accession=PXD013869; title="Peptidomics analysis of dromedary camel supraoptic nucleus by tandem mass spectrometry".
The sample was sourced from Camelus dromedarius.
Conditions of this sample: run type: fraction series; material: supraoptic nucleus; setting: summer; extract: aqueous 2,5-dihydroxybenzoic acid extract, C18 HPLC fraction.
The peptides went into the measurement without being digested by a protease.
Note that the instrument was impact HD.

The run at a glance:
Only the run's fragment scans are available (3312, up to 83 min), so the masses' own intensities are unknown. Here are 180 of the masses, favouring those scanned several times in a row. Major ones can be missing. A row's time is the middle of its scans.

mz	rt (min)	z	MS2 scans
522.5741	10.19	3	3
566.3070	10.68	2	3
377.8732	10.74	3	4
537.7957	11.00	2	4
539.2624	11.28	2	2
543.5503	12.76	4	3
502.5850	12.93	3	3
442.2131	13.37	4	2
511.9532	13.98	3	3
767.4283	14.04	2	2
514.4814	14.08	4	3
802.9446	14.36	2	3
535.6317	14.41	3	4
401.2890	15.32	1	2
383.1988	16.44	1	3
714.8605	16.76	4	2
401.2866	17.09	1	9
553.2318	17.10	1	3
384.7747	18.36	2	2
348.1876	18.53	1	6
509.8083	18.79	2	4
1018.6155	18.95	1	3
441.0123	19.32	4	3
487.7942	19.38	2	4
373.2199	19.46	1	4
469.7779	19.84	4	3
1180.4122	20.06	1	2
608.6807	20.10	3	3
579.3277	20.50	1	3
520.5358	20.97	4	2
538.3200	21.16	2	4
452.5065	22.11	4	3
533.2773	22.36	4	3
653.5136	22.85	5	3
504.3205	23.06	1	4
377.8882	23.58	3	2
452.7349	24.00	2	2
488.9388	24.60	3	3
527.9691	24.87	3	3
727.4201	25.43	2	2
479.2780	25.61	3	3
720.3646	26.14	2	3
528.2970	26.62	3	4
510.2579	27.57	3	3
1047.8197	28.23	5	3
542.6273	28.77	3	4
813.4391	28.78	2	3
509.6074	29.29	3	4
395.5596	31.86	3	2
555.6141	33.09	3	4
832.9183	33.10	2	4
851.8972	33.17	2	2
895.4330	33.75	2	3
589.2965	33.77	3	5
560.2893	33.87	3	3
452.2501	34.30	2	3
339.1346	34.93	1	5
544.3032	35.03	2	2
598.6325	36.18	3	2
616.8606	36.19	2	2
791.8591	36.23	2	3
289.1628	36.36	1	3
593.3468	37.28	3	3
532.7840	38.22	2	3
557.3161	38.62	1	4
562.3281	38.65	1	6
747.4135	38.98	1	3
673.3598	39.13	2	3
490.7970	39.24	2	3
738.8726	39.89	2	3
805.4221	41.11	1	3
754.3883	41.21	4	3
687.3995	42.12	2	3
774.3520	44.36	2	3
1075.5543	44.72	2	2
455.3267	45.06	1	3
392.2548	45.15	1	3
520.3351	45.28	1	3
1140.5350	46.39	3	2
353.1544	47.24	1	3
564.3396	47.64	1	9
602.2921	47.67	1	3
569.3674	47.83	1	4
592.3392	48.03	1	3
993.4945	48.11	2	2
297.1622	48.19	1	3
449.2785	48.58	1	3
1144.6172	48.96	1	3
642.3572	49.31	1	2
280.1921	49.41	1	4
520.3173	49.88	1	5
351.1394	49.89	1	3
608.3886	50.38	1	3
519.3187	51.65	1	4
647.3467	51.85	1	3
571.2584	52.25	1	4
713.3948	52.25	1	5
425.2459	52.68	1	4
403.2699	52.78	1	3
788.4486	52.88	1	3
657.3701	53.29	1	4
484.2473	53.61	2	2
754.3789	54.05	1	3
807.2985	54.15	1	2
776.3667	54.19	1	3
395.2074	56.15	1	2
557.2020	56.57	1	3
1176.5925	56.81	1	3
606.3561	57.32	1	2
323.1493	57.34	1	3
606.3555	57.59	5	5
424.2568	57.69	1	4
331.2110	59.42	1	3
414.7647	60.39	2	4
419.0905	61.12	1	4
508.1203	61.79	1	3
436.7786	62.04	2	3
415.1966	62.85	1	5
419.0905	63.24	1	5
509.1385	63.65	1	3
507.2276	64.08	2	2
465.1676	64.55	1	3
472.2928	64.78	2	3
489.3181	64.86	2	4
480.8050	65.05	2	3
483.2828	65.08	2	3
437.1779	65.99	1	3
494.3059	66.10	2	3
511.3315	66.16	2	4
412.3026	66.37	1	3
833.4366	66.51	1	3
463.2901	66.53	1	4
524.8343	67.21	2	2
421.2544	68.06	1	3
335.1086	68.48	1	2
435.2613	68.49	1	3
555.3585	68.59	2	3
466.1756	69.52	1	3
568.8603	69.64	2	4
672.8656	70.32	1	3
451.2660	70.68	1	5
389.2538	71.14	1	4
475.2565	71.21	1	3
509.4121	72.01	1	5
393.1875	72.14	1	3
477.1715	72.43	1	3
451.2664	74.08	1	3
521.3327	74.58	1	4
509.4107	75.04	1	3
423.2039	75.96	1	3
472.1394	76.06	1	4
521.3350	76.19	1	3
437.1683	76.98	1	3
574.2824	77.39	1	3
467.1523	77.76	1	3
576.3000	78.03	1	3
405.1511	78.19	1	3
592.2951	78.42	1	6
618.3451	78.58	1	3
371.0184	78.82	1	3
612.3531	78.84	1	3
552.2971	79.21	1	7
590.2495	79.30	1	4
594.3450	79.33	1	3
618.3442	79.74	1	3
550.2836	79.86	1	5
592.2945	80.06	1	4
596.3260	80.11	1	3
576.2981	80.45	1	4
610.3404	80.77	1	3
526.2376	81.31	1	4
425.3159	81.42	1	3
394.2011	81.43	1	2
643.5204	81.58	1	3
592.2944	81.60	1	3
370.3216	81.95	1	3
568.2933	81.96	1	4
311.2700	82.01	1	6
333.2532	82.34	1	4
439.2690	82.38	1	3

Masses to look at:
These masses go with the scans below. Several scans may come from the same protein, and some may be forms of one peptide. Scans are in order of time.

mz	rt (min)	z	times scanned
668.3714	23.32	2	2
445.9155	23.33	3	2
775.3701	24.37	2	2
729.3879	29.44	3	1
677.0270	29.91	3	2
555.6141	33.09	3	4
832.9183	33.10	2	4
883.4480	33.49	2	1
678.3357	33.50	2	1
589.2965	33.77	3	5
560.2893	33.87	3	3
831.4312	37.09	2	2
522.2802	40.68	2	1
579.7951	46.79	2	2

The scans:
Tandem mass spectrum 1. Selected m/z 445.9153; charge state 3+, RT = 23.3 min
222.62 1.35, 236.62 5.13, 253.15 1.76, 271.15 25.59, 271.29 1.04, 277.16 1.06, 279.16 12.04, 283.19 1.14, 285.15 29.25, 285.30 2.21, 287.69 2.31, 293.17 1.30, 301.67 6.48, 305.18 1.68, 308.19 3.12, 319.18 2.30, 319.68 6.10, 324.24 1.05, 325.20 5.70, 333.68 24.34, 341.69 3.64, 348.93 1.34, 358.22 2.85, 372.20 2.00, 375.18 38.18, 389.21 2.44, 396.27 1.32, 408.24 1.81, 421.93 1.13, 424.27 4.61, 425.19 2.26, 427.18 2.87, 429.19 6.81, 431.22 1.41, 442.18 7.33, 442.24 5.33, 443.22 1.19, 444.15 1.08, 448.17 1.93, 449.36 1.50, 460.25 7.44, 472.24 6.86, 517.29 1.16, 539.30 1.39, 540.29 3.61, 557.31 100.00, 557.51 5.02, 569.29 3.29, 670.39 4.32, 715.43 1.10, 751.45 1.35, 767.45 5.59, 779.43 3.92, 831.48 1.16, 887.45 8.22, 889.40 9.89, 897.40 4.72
Putative IDs:
1. ARM(ox)PPPLPARVD	0.99
From: Glial fibrillary acidic protein (Cadr_000019499, A0A5N4D3W8)
Peak assignments:
236.62  b4^2
279.16  y5^2
285.15  b5^2
325.20  int(PAR)
333.68  b6^2
375.18  b3
389.21  y3
408.24  b4-CH4SO
424.27  int(PARV)
442.24  y4-H2O
460.25  y4
472.24  b4
539.30  y5-H2O
540.29  y5-NH3
557.31  y5
569.29  b5
670.39  y6
715.43  b7-CH4SO
767.45  y7
779.43  b7

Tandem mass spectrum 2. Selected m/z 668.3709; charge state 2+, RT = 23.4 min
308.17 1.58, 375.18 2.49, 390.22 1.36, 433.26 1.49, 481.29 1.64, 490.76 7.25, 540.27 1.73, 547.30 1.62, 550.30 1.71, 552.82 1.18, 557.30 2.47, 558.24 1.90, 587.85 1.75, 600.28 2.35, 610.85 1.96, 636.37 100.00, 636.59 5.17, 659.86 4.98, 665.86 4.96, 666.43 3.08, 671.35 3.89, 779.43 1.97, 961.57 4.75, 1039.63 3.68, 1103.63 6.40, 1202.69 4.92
The same neutral mass as scan 1, at another charge and at about the same time. Shared peaks include that scan's b3, b7 and y5.
Putative IDs:
1. ARM(ox)PPPLPARVD	0.90
From: Glial fibrillary acidic protein (Cadr_000019499, A0A5N4D3W8)
Peak assignments:
375.18  b3
390.22  b7^2
481.29  y9^2
540.27  y5-NH3
557.30  y5
636.37  p-CH4SO^2
659.86  p-NH3^2
779.43  b7
961.57  y9
1039.63  b10-CH4SO
1103.63  b10
1202.69  b11

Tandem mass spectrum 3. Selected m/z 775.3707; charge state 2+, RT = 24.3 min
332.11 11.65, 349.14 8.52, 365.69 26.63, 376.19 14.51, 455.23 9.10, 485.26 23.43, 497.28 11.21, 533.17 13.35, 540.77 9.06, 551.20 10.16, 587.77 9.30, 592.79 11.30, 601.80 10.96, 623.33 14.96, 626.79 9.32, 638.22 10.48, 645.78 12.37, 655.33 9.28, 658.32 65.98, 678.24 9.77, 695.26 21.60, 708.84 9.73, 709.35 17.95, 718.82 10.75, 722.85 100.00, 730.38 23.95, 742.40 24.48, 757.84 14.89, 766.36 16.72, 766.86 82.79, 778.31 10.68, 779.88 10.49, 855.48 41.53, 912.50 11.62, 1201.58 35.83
Putative IDs:
1. LFDKHTLGSSDNES	0.99
From: Ferritin (Cadr_000014352, A0A5N4DLQ8)
Peak assignments:
332.11  y3-NH3
349.14  y3
376.19  b3
551.20  y5
587.77  y11^2
592.79  b11-NH3^2
623.33  b5-H2O
638.22  y6
658.32  b12^2
678.24  y7-NH3
695.26  y7
718.82  y13^2
722.85  b13^2
742.40  b6
766.36  p-H2O^2
766.86  p-NH3^2
855.48  b7
912.50  b8
1201.58  b11

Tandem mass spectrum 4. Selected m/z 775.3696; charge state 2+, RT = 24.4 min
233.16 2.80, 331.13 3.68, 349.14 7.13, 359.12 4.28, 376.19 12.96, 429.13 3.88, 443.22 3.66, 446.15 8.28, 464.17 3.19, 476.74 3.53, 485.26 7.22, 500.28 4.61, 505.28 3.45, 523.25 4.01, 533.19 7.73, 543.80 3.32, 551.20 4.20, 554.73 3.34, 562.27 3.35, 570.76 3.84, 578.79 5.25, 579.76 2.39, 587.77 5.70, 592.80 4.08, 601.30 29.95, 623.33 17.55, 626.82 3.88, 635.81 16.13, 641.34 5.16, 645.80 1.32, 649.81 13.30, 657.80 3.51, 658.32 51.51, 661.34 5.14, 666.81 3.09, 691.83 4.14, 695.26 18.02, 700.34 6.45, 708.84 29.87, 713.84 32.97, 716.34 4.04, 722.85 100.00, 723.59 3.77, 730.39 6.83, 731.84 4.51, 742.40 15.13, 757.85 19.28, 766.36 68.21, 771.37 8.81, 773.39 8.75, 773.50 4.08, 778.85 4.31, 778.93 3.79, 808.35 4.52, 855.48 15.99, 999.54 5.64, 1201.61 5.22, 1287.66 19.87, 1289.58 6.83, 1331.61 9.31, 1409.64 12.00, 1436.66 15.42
Same precursor as scan 3 and at about the same time. Recurring here: that scan's b7, b11, b12^2, b13^2, y3, y5, y7 and y11^2.
Putative IDs:
1. LFDKHTLGSSDNES	0.99
From: Ferritin (Cadr_000014352, A0A5N4DLQ8)
Peak assignments:
233.16  a2
331.13  y3-H2O
349.14  y3
376.19  b3
446.15  y4-H2O
464.17  y4
500.28  b9^2
533.19  y5-H2O
543.80  b10^2
551.20  y5
587.77  y11^2
592.80  b11-NH3^2
601.30  b11^2
623.33  b5-H2O
641.34  b5
649.81  b12-NH3^2
658.32  b12^2
695.26  y7
713.84  b13-H2O^2
722.85  b13^2
742.40  b6
766.36  p-H2O^2
808.35  y8
855.48  b7
999.54  b9
1201.61  b11
1289.58  y12
1436.66  y13

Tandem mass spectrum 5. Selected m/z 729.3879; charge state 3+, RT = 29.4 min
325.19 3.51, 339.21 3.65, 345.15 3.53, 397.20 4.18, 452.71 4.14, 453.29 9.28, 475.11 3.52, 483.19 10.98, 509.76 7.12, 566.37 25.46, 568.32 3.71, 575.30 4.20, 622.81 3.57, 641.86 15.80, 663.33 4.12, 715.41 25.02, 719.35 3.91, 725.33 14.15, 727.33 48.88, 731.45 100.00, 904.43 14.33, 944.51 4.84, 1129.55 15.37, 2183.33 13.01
Putative IDs:
1. LKM(ox)ADSGGQPQLTQPGKLTEA	0.90
From: Protein NDRG2 (Cadr_000005658, A0A5N4E3J5)
Peak assignments:
339.21  int(PQL)
452.71  b9^2
568.32  int(PQLTQ)
575.30  b5
641.86  y12^2
663.33  b13-H2O^2
715.41  y7
719.35  b7
904.43  b9
944.51  y9
1129.55  b11

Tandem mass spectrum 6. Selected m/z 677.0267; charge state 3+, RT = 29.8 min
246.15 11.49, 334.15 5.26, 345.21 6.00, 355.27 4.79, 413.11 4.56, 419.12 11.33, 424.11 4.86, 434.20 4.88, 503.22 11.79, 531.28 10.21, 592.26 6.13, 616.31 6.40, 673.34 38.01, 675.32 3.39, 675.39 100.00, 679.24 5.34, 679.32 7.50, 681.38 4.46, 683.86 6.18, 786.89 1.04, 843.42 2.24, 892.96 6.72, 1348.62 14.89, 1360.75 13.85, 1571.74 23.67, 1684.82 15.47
Putative IDs:
1. RM(ox)VQSKQDIENPEIVVQ	0.90
From: Pyridoxal kinase (Cadr_000001222, A0A5N4EKD3)
Peak assignments:
246.15  y2
345.21  y3
531.28  b4
616.31  b10^2
673.34  b11^2
1571.74  b13
1684.82  b14

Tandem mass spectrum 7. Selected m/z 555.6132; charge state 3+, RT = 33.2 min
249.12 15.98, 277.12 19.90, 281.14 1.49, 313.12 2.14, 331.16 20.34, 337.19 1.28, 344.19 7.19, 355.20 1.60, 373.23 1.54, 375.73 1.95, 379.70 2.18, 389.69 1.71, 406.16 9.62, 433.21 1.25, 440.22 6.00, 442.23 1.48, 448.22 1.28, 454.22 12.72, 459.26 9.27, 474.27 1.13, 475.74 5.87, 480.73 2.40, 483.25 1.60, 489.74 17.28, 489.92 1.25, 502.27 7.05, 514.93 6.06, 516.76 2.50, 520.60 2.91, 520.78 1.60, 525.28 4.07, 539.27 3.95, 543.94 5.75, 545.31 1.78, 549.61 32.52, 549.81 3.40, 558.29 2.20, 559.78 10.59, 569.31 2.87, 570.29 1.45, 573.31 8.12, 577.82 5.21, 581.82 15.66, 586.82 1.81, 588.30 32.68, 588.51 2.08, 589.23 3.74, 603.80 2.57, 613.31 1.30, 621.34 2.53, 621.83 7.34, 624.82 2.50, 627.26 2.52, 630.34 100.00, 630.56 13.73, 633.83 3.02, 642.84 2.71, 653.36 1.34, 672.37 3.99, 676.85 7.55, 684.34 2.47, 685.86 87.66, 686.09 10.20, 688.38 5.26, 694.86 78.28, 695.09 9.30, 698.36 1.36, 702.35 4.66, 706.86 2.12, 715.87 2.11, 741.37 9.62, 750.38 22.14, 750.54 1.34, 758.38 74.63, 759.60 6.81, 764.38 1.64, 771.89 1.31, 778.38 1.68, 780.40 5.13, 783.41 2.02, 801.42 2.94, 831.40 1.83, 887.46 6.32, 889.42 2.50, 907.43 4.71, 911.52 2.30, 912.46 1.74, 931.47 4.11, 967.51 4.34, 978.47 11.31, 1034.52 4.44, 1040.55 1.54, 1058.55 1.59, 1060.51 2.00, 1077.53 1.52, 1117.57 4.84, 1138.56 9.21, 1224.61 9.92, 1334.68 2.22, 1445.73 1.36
Putative IDs:
1. FEEPKFEAVEKPQS	0.99
From: ATP synthase peripheral stalk subunit F6, mitochondrial (Cadr_000001018, A0A5N4EK76)
Peak assignments:
249.12  a2
277.12  b2
331.16  y3
337.19  int(EPK-H2O)
344.19  y6^2
355.20  int(EPK)
373.23  int(PKF)
389.69  b6^2
406.16  b3
442.23  y4-NH3
454.22  b7^2
459.26  y4
480.73  b8-H2O^2
483.25  int(EKPQ)
489.74  b8^2
502.27  int(EPKF)
539.27  b9^2
549.61  p-H2O^3
570.29  y5-H2O
573.31  int(PKFEA)
581.82  y10^2
588.30  y5
603.80  b10^2
613.31  b5-H2O
621.34  y11-H2O^2
621.83  y11-NH3^2
630.34  y11^2
672.37  int(PKFEAV)
685.86  y12-H2O^2
694.86  y12^2
750.38  y13-H2O^2
771.89  b13-NH3^2
778.38  b6
780.40  b13^2
887.46  y8
889.42  b7-H2O
907.43  b7
978.47  b8
1034.52  y9
1060.51  b9-NH3
1077.53  b9
1334.68  b11

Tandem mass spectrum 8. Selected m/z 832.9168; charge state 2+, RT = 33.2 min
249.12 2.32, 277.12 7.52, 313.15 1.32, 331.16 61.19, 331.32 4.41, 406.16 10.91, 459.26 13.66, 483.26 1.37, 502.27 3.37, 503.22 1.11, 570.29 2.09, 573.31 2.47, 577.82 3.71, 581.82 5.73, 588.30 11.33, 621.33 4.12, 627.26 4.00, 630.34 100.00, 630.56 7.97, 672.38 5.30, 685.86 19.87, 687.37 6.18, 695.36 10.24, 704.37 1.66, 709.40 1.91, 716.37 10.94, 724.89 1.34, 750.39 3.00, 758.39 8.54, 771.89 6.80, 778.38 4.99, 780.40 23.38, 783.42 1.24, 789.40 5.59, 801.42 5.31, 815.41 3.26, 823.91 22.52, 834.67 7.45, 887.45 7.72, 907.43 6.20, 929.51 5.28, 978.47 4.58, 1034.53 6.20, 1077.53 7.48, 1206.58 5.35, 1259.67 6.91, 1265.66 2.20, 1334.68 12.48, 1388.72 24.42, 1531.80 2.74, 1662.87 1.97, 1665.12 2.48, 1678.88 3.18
Same neutral mass as scan 7, in a different charge state and at about the same time. Shared peaks include scan 7's b13^2, y3, y4, y5, y8, y9, y10^2 and y11^2.
Putative IDs:
1. FEEPKFEAVEKPQS	0.99
From: ATP synthase peripheral stalk subunit F6, mitochondrial (Cadr_000001018, A0A5N4EK76)
Peak assignments:
249.12  a2
277.12  b2
313.15  y3-H2O
331.16  y3
406.16  b3
459.26  y4
483.26  int(EKPQ)
502.27  int(EPKF)
503.22  b4
570.29  y5-H2O
573.31  int(PKFEA)
581.82  y10^2
588.30  y5
621.33  y11-H2O^2
630.34  y11^2
672.38  int(PKFEAV)
685.86  y12-H2O^2
687.37  y6
716.37  b12^2
750.39  y13-H2O^2
771.89  b13-NH3^2
778.38  b6
780.40  b13^2
823.91  p-H2O^2
887.45  y8
907.43  b7
978.47  b8
1034.53  y9
1077.53  b9
1206.58  b10
1259.67  y11
1334.68  b11
1388.72  y12

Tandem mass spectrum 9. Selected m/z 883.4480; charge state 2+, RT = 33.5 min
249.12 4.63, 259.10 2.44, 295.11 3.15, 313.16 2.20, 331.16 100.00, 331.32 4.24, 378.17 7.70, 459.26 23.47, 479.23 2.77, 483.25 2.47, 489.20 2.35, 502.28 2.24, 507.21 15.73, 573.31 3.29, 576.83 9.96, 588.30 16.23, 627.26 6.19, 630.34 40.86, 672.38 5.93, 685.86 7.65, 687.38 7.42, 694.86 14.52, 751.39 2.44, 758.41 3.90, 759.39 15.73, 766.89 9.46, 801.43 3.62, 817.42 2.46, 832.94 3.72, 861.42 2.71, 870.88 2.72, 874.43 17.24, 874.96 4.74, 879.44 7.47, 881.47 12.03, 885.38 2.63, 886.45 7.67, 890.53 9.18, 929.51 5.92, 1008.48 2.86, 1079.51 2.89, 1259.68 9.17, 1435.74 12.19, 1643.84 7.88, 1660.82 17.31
Relative to scan 8, this peptide measures about 101.06 Da heavier. Shared peaks include that scan's y3, y4, y5, y6, y11 and y11^2. Shifted by that mass, divided by the ion's charge: that scan's b6 to 879.44 (b7 here), b7 to 1008.48 (b8 here), b11 to 1435.74 (b12 here), b12^2 to 766.89 (b13^2 here).
Putative IDs:
1. TFEEPKFEAVEKPQS	0.99
From: ATP synthase peripheral stalk subunit F6, mitochondrial (Cadr_000001018, A0A5N4EK76)
Peak assignments:
249.12  b2
259.10  int(EE)
313.16  y3-H2O
331.16  y3
378.17  b3
459.26  y4
479.23  a4
489.20  b4-H2O
502.28  int(EPKF)
507.21  b4
573.31  y10-NH3^2
588.30  y5
630.34  y11^2
672.38  int(PKFEAV)
685.86  y12-H2O^2
687.38  y6
694.86  y12^2
758.41  y7
759.39  y13^2
766.89  b13^2
832.94  y14^2
861.42  b7-H2O
874.43  p-H2O^2
874.96  p-NH3^2
879.44  b7
1008.48  b8
1079.51  b9
1259.68  y11
1435.74  b12
1643.84  b14-NH3
1660.82  b14

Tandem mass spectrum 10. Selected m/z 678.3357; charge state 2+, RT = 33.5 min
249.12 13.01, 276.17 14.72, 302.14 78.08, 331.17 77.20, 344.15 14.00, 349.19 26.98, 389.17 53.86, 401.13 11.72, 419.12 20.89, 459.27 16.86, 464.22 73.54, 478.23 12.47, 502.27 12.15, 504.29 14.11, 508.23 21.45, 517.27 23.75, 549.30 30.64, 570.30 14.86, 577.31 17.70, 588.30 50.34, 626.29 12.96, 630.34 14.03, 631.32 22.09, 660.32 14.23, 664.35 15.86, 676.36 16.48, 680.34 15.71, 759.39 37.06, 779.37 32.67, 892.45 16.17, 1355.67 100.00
Putative IDs:
1. GKYDLDFKSPAD	0.99
From: phosphopyruvate hydratase (Cadr_000029355, A0A5N4C6G2)
Peak assignments:
276.17  int(FK)
302.14  y3
344.15  int(DLD)
349.19  b3
389.17  y4
464.22  b4
478.23  int(DFKS)
504.29  int(LDFK)
517.27  y5
577.31  b5
664.35  y6
779.37  y7
892.45  y8
1355.67  p

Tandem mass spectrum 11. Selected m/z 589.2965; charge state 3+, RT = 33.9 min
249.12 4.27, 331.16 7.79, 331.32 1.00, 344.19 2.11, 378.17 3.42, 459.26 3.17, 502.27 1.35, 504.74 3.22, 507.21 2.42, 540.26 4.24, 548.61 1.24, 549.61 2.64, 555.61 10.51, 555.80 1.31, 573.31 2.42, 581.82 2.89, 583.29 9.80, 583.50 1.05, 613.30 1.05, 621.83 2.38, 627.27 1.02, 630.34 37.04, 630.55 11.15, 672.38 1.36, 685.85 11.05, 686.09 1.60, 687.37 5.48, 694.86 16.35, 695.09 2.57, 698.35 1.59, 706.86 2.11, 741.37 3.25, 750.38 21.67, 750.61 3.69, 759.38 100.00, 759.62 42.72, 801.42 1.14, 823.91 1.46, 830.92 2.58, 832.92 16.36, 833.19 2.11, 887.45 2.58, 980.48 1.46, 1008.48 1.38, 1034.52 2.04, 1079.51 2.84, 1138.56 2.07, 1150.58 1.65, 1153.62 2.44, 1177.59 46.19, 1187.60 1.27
Same neutral mass as scan 9, in a different charge state and at about the same time. Recurring here: that scan's b8, b9, y3, y4, y6, y11^2, y12^2 and y13^2.
Putative IDs:
1. TFEEPKFEAVEKPQS	0.99
From: ATP synthase peripheral stalk subunit F6, mitochondrial (Cadr_000001018, A0A5N4EK76)
Peak assignments:
249.12  b2
331.16  y3
344.19  y6^2
378.17  b3
459.26  y4
502.27  int(EPKF)
504.74  b8^2
507.21  b4
540.26  b9^2
555.61  y14^3
573.31  y10-NH3^2
581.82  y10^2
583.29  p-H2O^3
621.83  y11-NH3^2
630.34  y11^2
672.38  int(PKFEAV)
685.85  y12-H2O^2
687.37  y6
694.86  y12^2
750.38  y13-H2O^2
759.38  y13^2
823.91  y14-H2O^2
830.92  b14^2
832.92  y14^2
887.45  y8
980.48  a8
1008.48  b8
1034.52  y9
1079.51  b9

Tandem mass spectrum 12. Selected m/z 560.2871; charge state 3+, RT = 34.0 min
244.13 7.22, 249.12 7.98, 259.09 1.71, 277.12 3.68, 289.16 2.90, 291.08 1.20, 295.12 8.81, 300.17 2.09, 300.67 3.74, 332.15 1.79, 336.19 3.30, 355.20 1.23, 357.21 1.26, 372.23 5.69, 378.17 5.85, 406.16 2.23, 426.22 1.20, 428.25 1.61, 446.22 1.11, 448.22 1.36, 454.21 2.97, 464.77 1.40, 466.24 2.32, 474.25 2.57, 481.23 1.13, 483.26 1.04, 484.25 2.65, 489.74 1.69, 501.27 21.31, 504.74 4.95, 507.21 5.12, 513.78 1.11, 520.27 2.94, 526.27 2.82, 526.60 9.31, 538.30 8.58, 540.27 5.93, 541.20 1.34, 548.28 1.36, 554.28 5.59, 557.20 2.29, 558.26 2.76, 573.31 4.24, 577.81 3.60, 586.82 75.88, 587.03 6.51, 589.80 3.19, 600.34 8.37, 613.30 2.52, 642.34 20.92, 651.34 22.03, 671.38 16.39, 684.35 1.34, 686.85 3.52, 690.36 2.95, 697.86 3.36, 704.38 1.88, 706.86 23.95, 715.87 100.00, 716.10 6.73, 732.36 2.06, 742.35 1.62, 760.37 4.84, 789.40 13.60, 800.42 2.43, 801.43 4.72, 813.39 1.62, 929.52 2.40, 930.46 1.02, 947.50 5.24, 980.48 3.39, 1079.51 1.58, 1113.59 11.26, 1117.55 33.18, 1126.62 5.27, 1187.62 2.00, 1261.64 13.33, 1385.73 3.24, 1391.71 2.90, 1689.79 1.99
Relative to scan 11, the neutral mass is about 87.03 Da lighter. Shared peaks include scan 11's b2, b3, b4, b8^2, b9 and b9^2. Moved by the same mass, divided by the ion's charge: scan 11's y3 to 244.13 (y2 here), y4 to 372.23 (y3 here), y6 to 600.34 (y5 here), y6^2 to 300.67 (y5^2 here), y8 to 800.42 (y7 here).
Putative IDs:
1. TFEEPKFEAVEKPQ	0.99
From: ATP synthase peripheral stalk subunit F6, mitochondrial (Cadr_000001018, A0A5N4EK76)
Peak assignments:
244.13  y2
249.12  b2
259.09  int(EE)
277.12  int(FE)
300.67  y5^2
336.19  y6^2
355.20  y3-NH3
357.21  int(VEK)
372.23  y3
378.17  b3
406.16  int(FEE)
474.25  y8^2
483.26  y4-H2O
501.27  y4
504.74  b8^2
507.21  b4
526.60  y13^3
538.30  y9^2
540.27  b9^2
554.28  p-H2O^3
573.31  int(PKFEA)
577.81  y10-H2O^2
586.82  y10^2
589.80  b10^2
600.34  y5
642.34  y11-H2O^2
651.34  y11^2
671.38  y6
704.38  a6
706.86  y12-H2O^2
715.87  y12^2
732.36  b6
789.40  y13^2
800.42  y7
930.46  y8-NH3
947.50  y8
1079.51  b9

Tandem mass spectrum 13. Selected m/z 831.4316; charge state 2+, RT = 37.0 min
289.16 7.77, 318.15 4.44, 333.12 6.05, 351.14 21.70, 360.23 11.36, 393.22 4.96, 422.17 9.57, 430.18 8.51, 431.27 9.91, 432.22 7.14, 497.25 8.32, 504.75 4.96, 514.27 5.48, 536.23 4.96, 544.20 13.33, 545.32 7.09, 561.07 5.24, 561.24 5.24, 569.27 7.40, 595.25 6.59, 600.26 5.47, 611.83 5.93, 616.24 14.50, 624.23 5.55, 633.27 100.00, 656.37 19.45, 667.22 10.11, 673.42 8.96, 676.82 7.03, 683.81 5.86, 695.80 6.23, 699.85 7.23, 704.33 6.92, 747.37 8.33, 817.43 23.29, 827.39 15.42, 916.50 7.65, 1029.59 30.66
Putative IDs:
1. LVFANKQDLPNAM(ox)NA	0.99
From: ADP-ribosylation factor 3 (Cadr_000016902, A0A5N4DEE2)
Peak assignments:
333.12  y3-H2O
351.14  y3
360.23  b3
422.17  y4
430.18  int(PNAM(ox))
431.27  b4
536.23  y5
545.32  b5
569.27  y6-CH4SO
611.83  b11-H2O^2
616.24  y6-NH3
633.27  y6
656.37  b12^2
673.42  b6
916.50  b8
1029.59  b9

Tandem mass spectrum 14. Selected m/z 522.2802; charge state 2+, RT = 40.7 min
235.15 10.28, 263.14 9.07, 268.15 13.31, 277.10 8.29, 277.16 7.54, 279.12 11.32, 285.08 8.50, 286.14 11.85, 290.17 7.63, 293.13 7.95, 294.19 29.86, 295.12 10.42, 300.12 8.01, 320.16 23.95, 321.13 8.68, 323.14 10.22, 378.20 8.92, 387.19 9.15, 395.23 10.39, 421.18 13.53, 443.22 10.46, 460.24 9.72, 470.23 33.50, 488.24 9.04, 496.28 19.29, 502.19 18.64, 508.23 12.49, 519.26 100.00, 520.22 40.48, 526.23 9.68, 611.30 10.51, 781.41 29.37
Putative IDs:
1. YVGLDTTKF	0.98
From: Hydroxyacyl-coenzyme A dehydrogenase (Cadr_000001650, A0A5N4EGV0)
Peak assignments:
235.15  a2
263.14  b2
277.16  y2-NH3
286.14  int(GLD)
294.19  y2
320.16  b3
378.20  y3-NH3
387.19  int(GLDT)
395.23  y3
496.28  y4
611.30  y5
781.41  y7

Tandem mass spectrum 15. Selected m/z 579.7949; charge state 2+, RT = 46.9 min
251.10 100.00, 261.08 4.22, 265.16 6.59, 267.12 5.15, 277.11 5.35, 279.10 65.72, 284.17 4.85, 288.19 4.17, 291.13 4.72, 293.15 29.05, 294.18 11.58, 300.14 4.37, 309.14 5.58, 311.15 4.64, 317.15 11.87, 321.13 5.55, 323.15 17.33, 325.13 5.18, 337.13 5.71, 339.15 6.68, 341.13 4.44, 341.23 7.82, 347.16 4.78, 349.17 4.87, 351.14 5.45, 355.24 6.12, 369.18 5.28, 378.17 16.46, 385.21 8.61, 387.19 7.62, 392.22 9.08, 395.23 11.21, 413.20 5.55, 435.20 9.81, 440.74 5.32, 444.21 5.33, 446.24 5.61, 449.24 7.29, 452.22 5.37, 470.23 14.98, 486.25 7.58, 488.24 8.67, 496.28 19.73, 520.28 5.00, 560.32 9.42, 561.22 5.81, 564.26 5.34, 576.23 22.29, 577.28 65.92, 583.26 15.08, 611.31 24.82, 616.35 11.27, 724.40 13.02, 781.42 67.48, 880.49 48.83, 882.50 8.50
Compared with scan 14, this peptide measures about 115.03 Da heavier. Recurring here: scan 14's y2, y3, y4, y5 and y7. Shifted by that mass: scan 14's b2 to 378.17 (b3 here), b3 to 435.20 (b4 here).
Putative IDs:
1. DYVGLDTTKF	0.99
From: Hydroxyacyl-coenzyme A dehydrogenase (Cadr_000001650, A0A5N4EGV0)
Peak assignments:
251.10  a2
261.08  b2-H2O
279.10  b2
294.18  y2
378.17  b3
385.21  int(VGLD)
387.19  int(GLDT)
395.23  y3
435.20  b4
440.74  y8^2
488.24  b9-H2O^2
496.28  y4
611.31  y5
724.40  y6
781.42  y7
880.49  y8

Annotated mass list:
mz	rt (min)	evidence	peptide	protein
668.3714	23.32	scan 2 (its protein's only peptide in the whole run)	ARM(ox)PPPLPARVD	Glial fibrillary acidic protein (A0A5N4D3W8) (rests on one peptide)
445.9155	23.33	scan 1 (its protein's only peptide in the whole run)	ARM(ox)PPPLPARVD	Glial fibrillary acidic protein (A0A5N4D3W8) (rests on one peptide)
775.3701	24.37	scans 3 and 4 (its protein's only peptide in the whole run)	LFDKHTLGSSDNES	Ferritin (A0A5N4DLQ8) (rests on one peptide)
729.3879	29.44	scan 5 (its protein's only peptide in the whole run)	LKM(ox)ADSGGQPQLTQPGKLTEA	Protein NDRG2 (A0A5N4E3J5) (rests on one peptide)
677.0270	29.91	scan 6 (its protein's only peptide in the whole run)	RM(ox)VQSKQDIENPEIVVQ	Pyridoxal kinase (A0A5N4EKD3) (rests on one peptide)
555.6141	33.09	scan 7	FEEPKFEAVEKPQS	ATP synthase peripheral stalk subunit F6, mitochondrial (A0A5N4EK76)
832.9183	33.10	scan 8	FEEPKFEAVEKPQS	ATP synthase peripheral stalk subunit F6, mitochondrial (A0A5N4EK76)
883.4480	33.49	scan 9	TFEEPKFEAVEKPQS	ATP synthase peripheral stalk subunit F6, mitochondrial (A0A5N4EK76)
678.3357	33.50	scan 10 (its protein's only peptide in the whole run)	GKYDLDFKSPAD	phosphopyruvate hydratase (A0A5N4C6G2) (rests on one peptide)
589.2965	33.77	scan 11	TFEEPKFEAVEKPQS	ATP synthase peripheral stalk subunit F6, mitochondrial (A0A5N4EK76)
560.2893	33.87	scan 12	TFEEPKFEAVEKPQ	ATP synthase peripheral stalk subunit F6, mitochondrial (A0A5N4EK76)
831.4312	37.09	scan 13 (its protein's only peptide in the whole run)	LVFANKQDLPNAM(ox)NA	ADP-ribosylation factor 3 (A0A5N4DEE2) (rests on one peptide)
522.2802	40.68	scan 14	YVGLDTTKF	Hydroxyacyl-coenzyme A dehydrogenase (A0A5N4EGV0)
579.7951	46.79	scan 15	DYVGLDTTKF	Hydroxyacyl-coenzyme A dehydrogenase (A0A5N4EGV0)

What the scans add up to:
- Scans 7, 8, 9, 11 and 12: 3 peptides of ATP synthase peripheral stalk subunit F6, mitochondrial (Cadr_000001018, A0A5N4EK76). These scans cover residues 178-192 of its 192 residues.
- Scans 14 and 15: 2 peptides of Hydroxyacyl-coenzyme A dehydrogenase (Cadr_000001650, A0A5N4EGV0). These scans cover residues 378-387 of its 429 residues.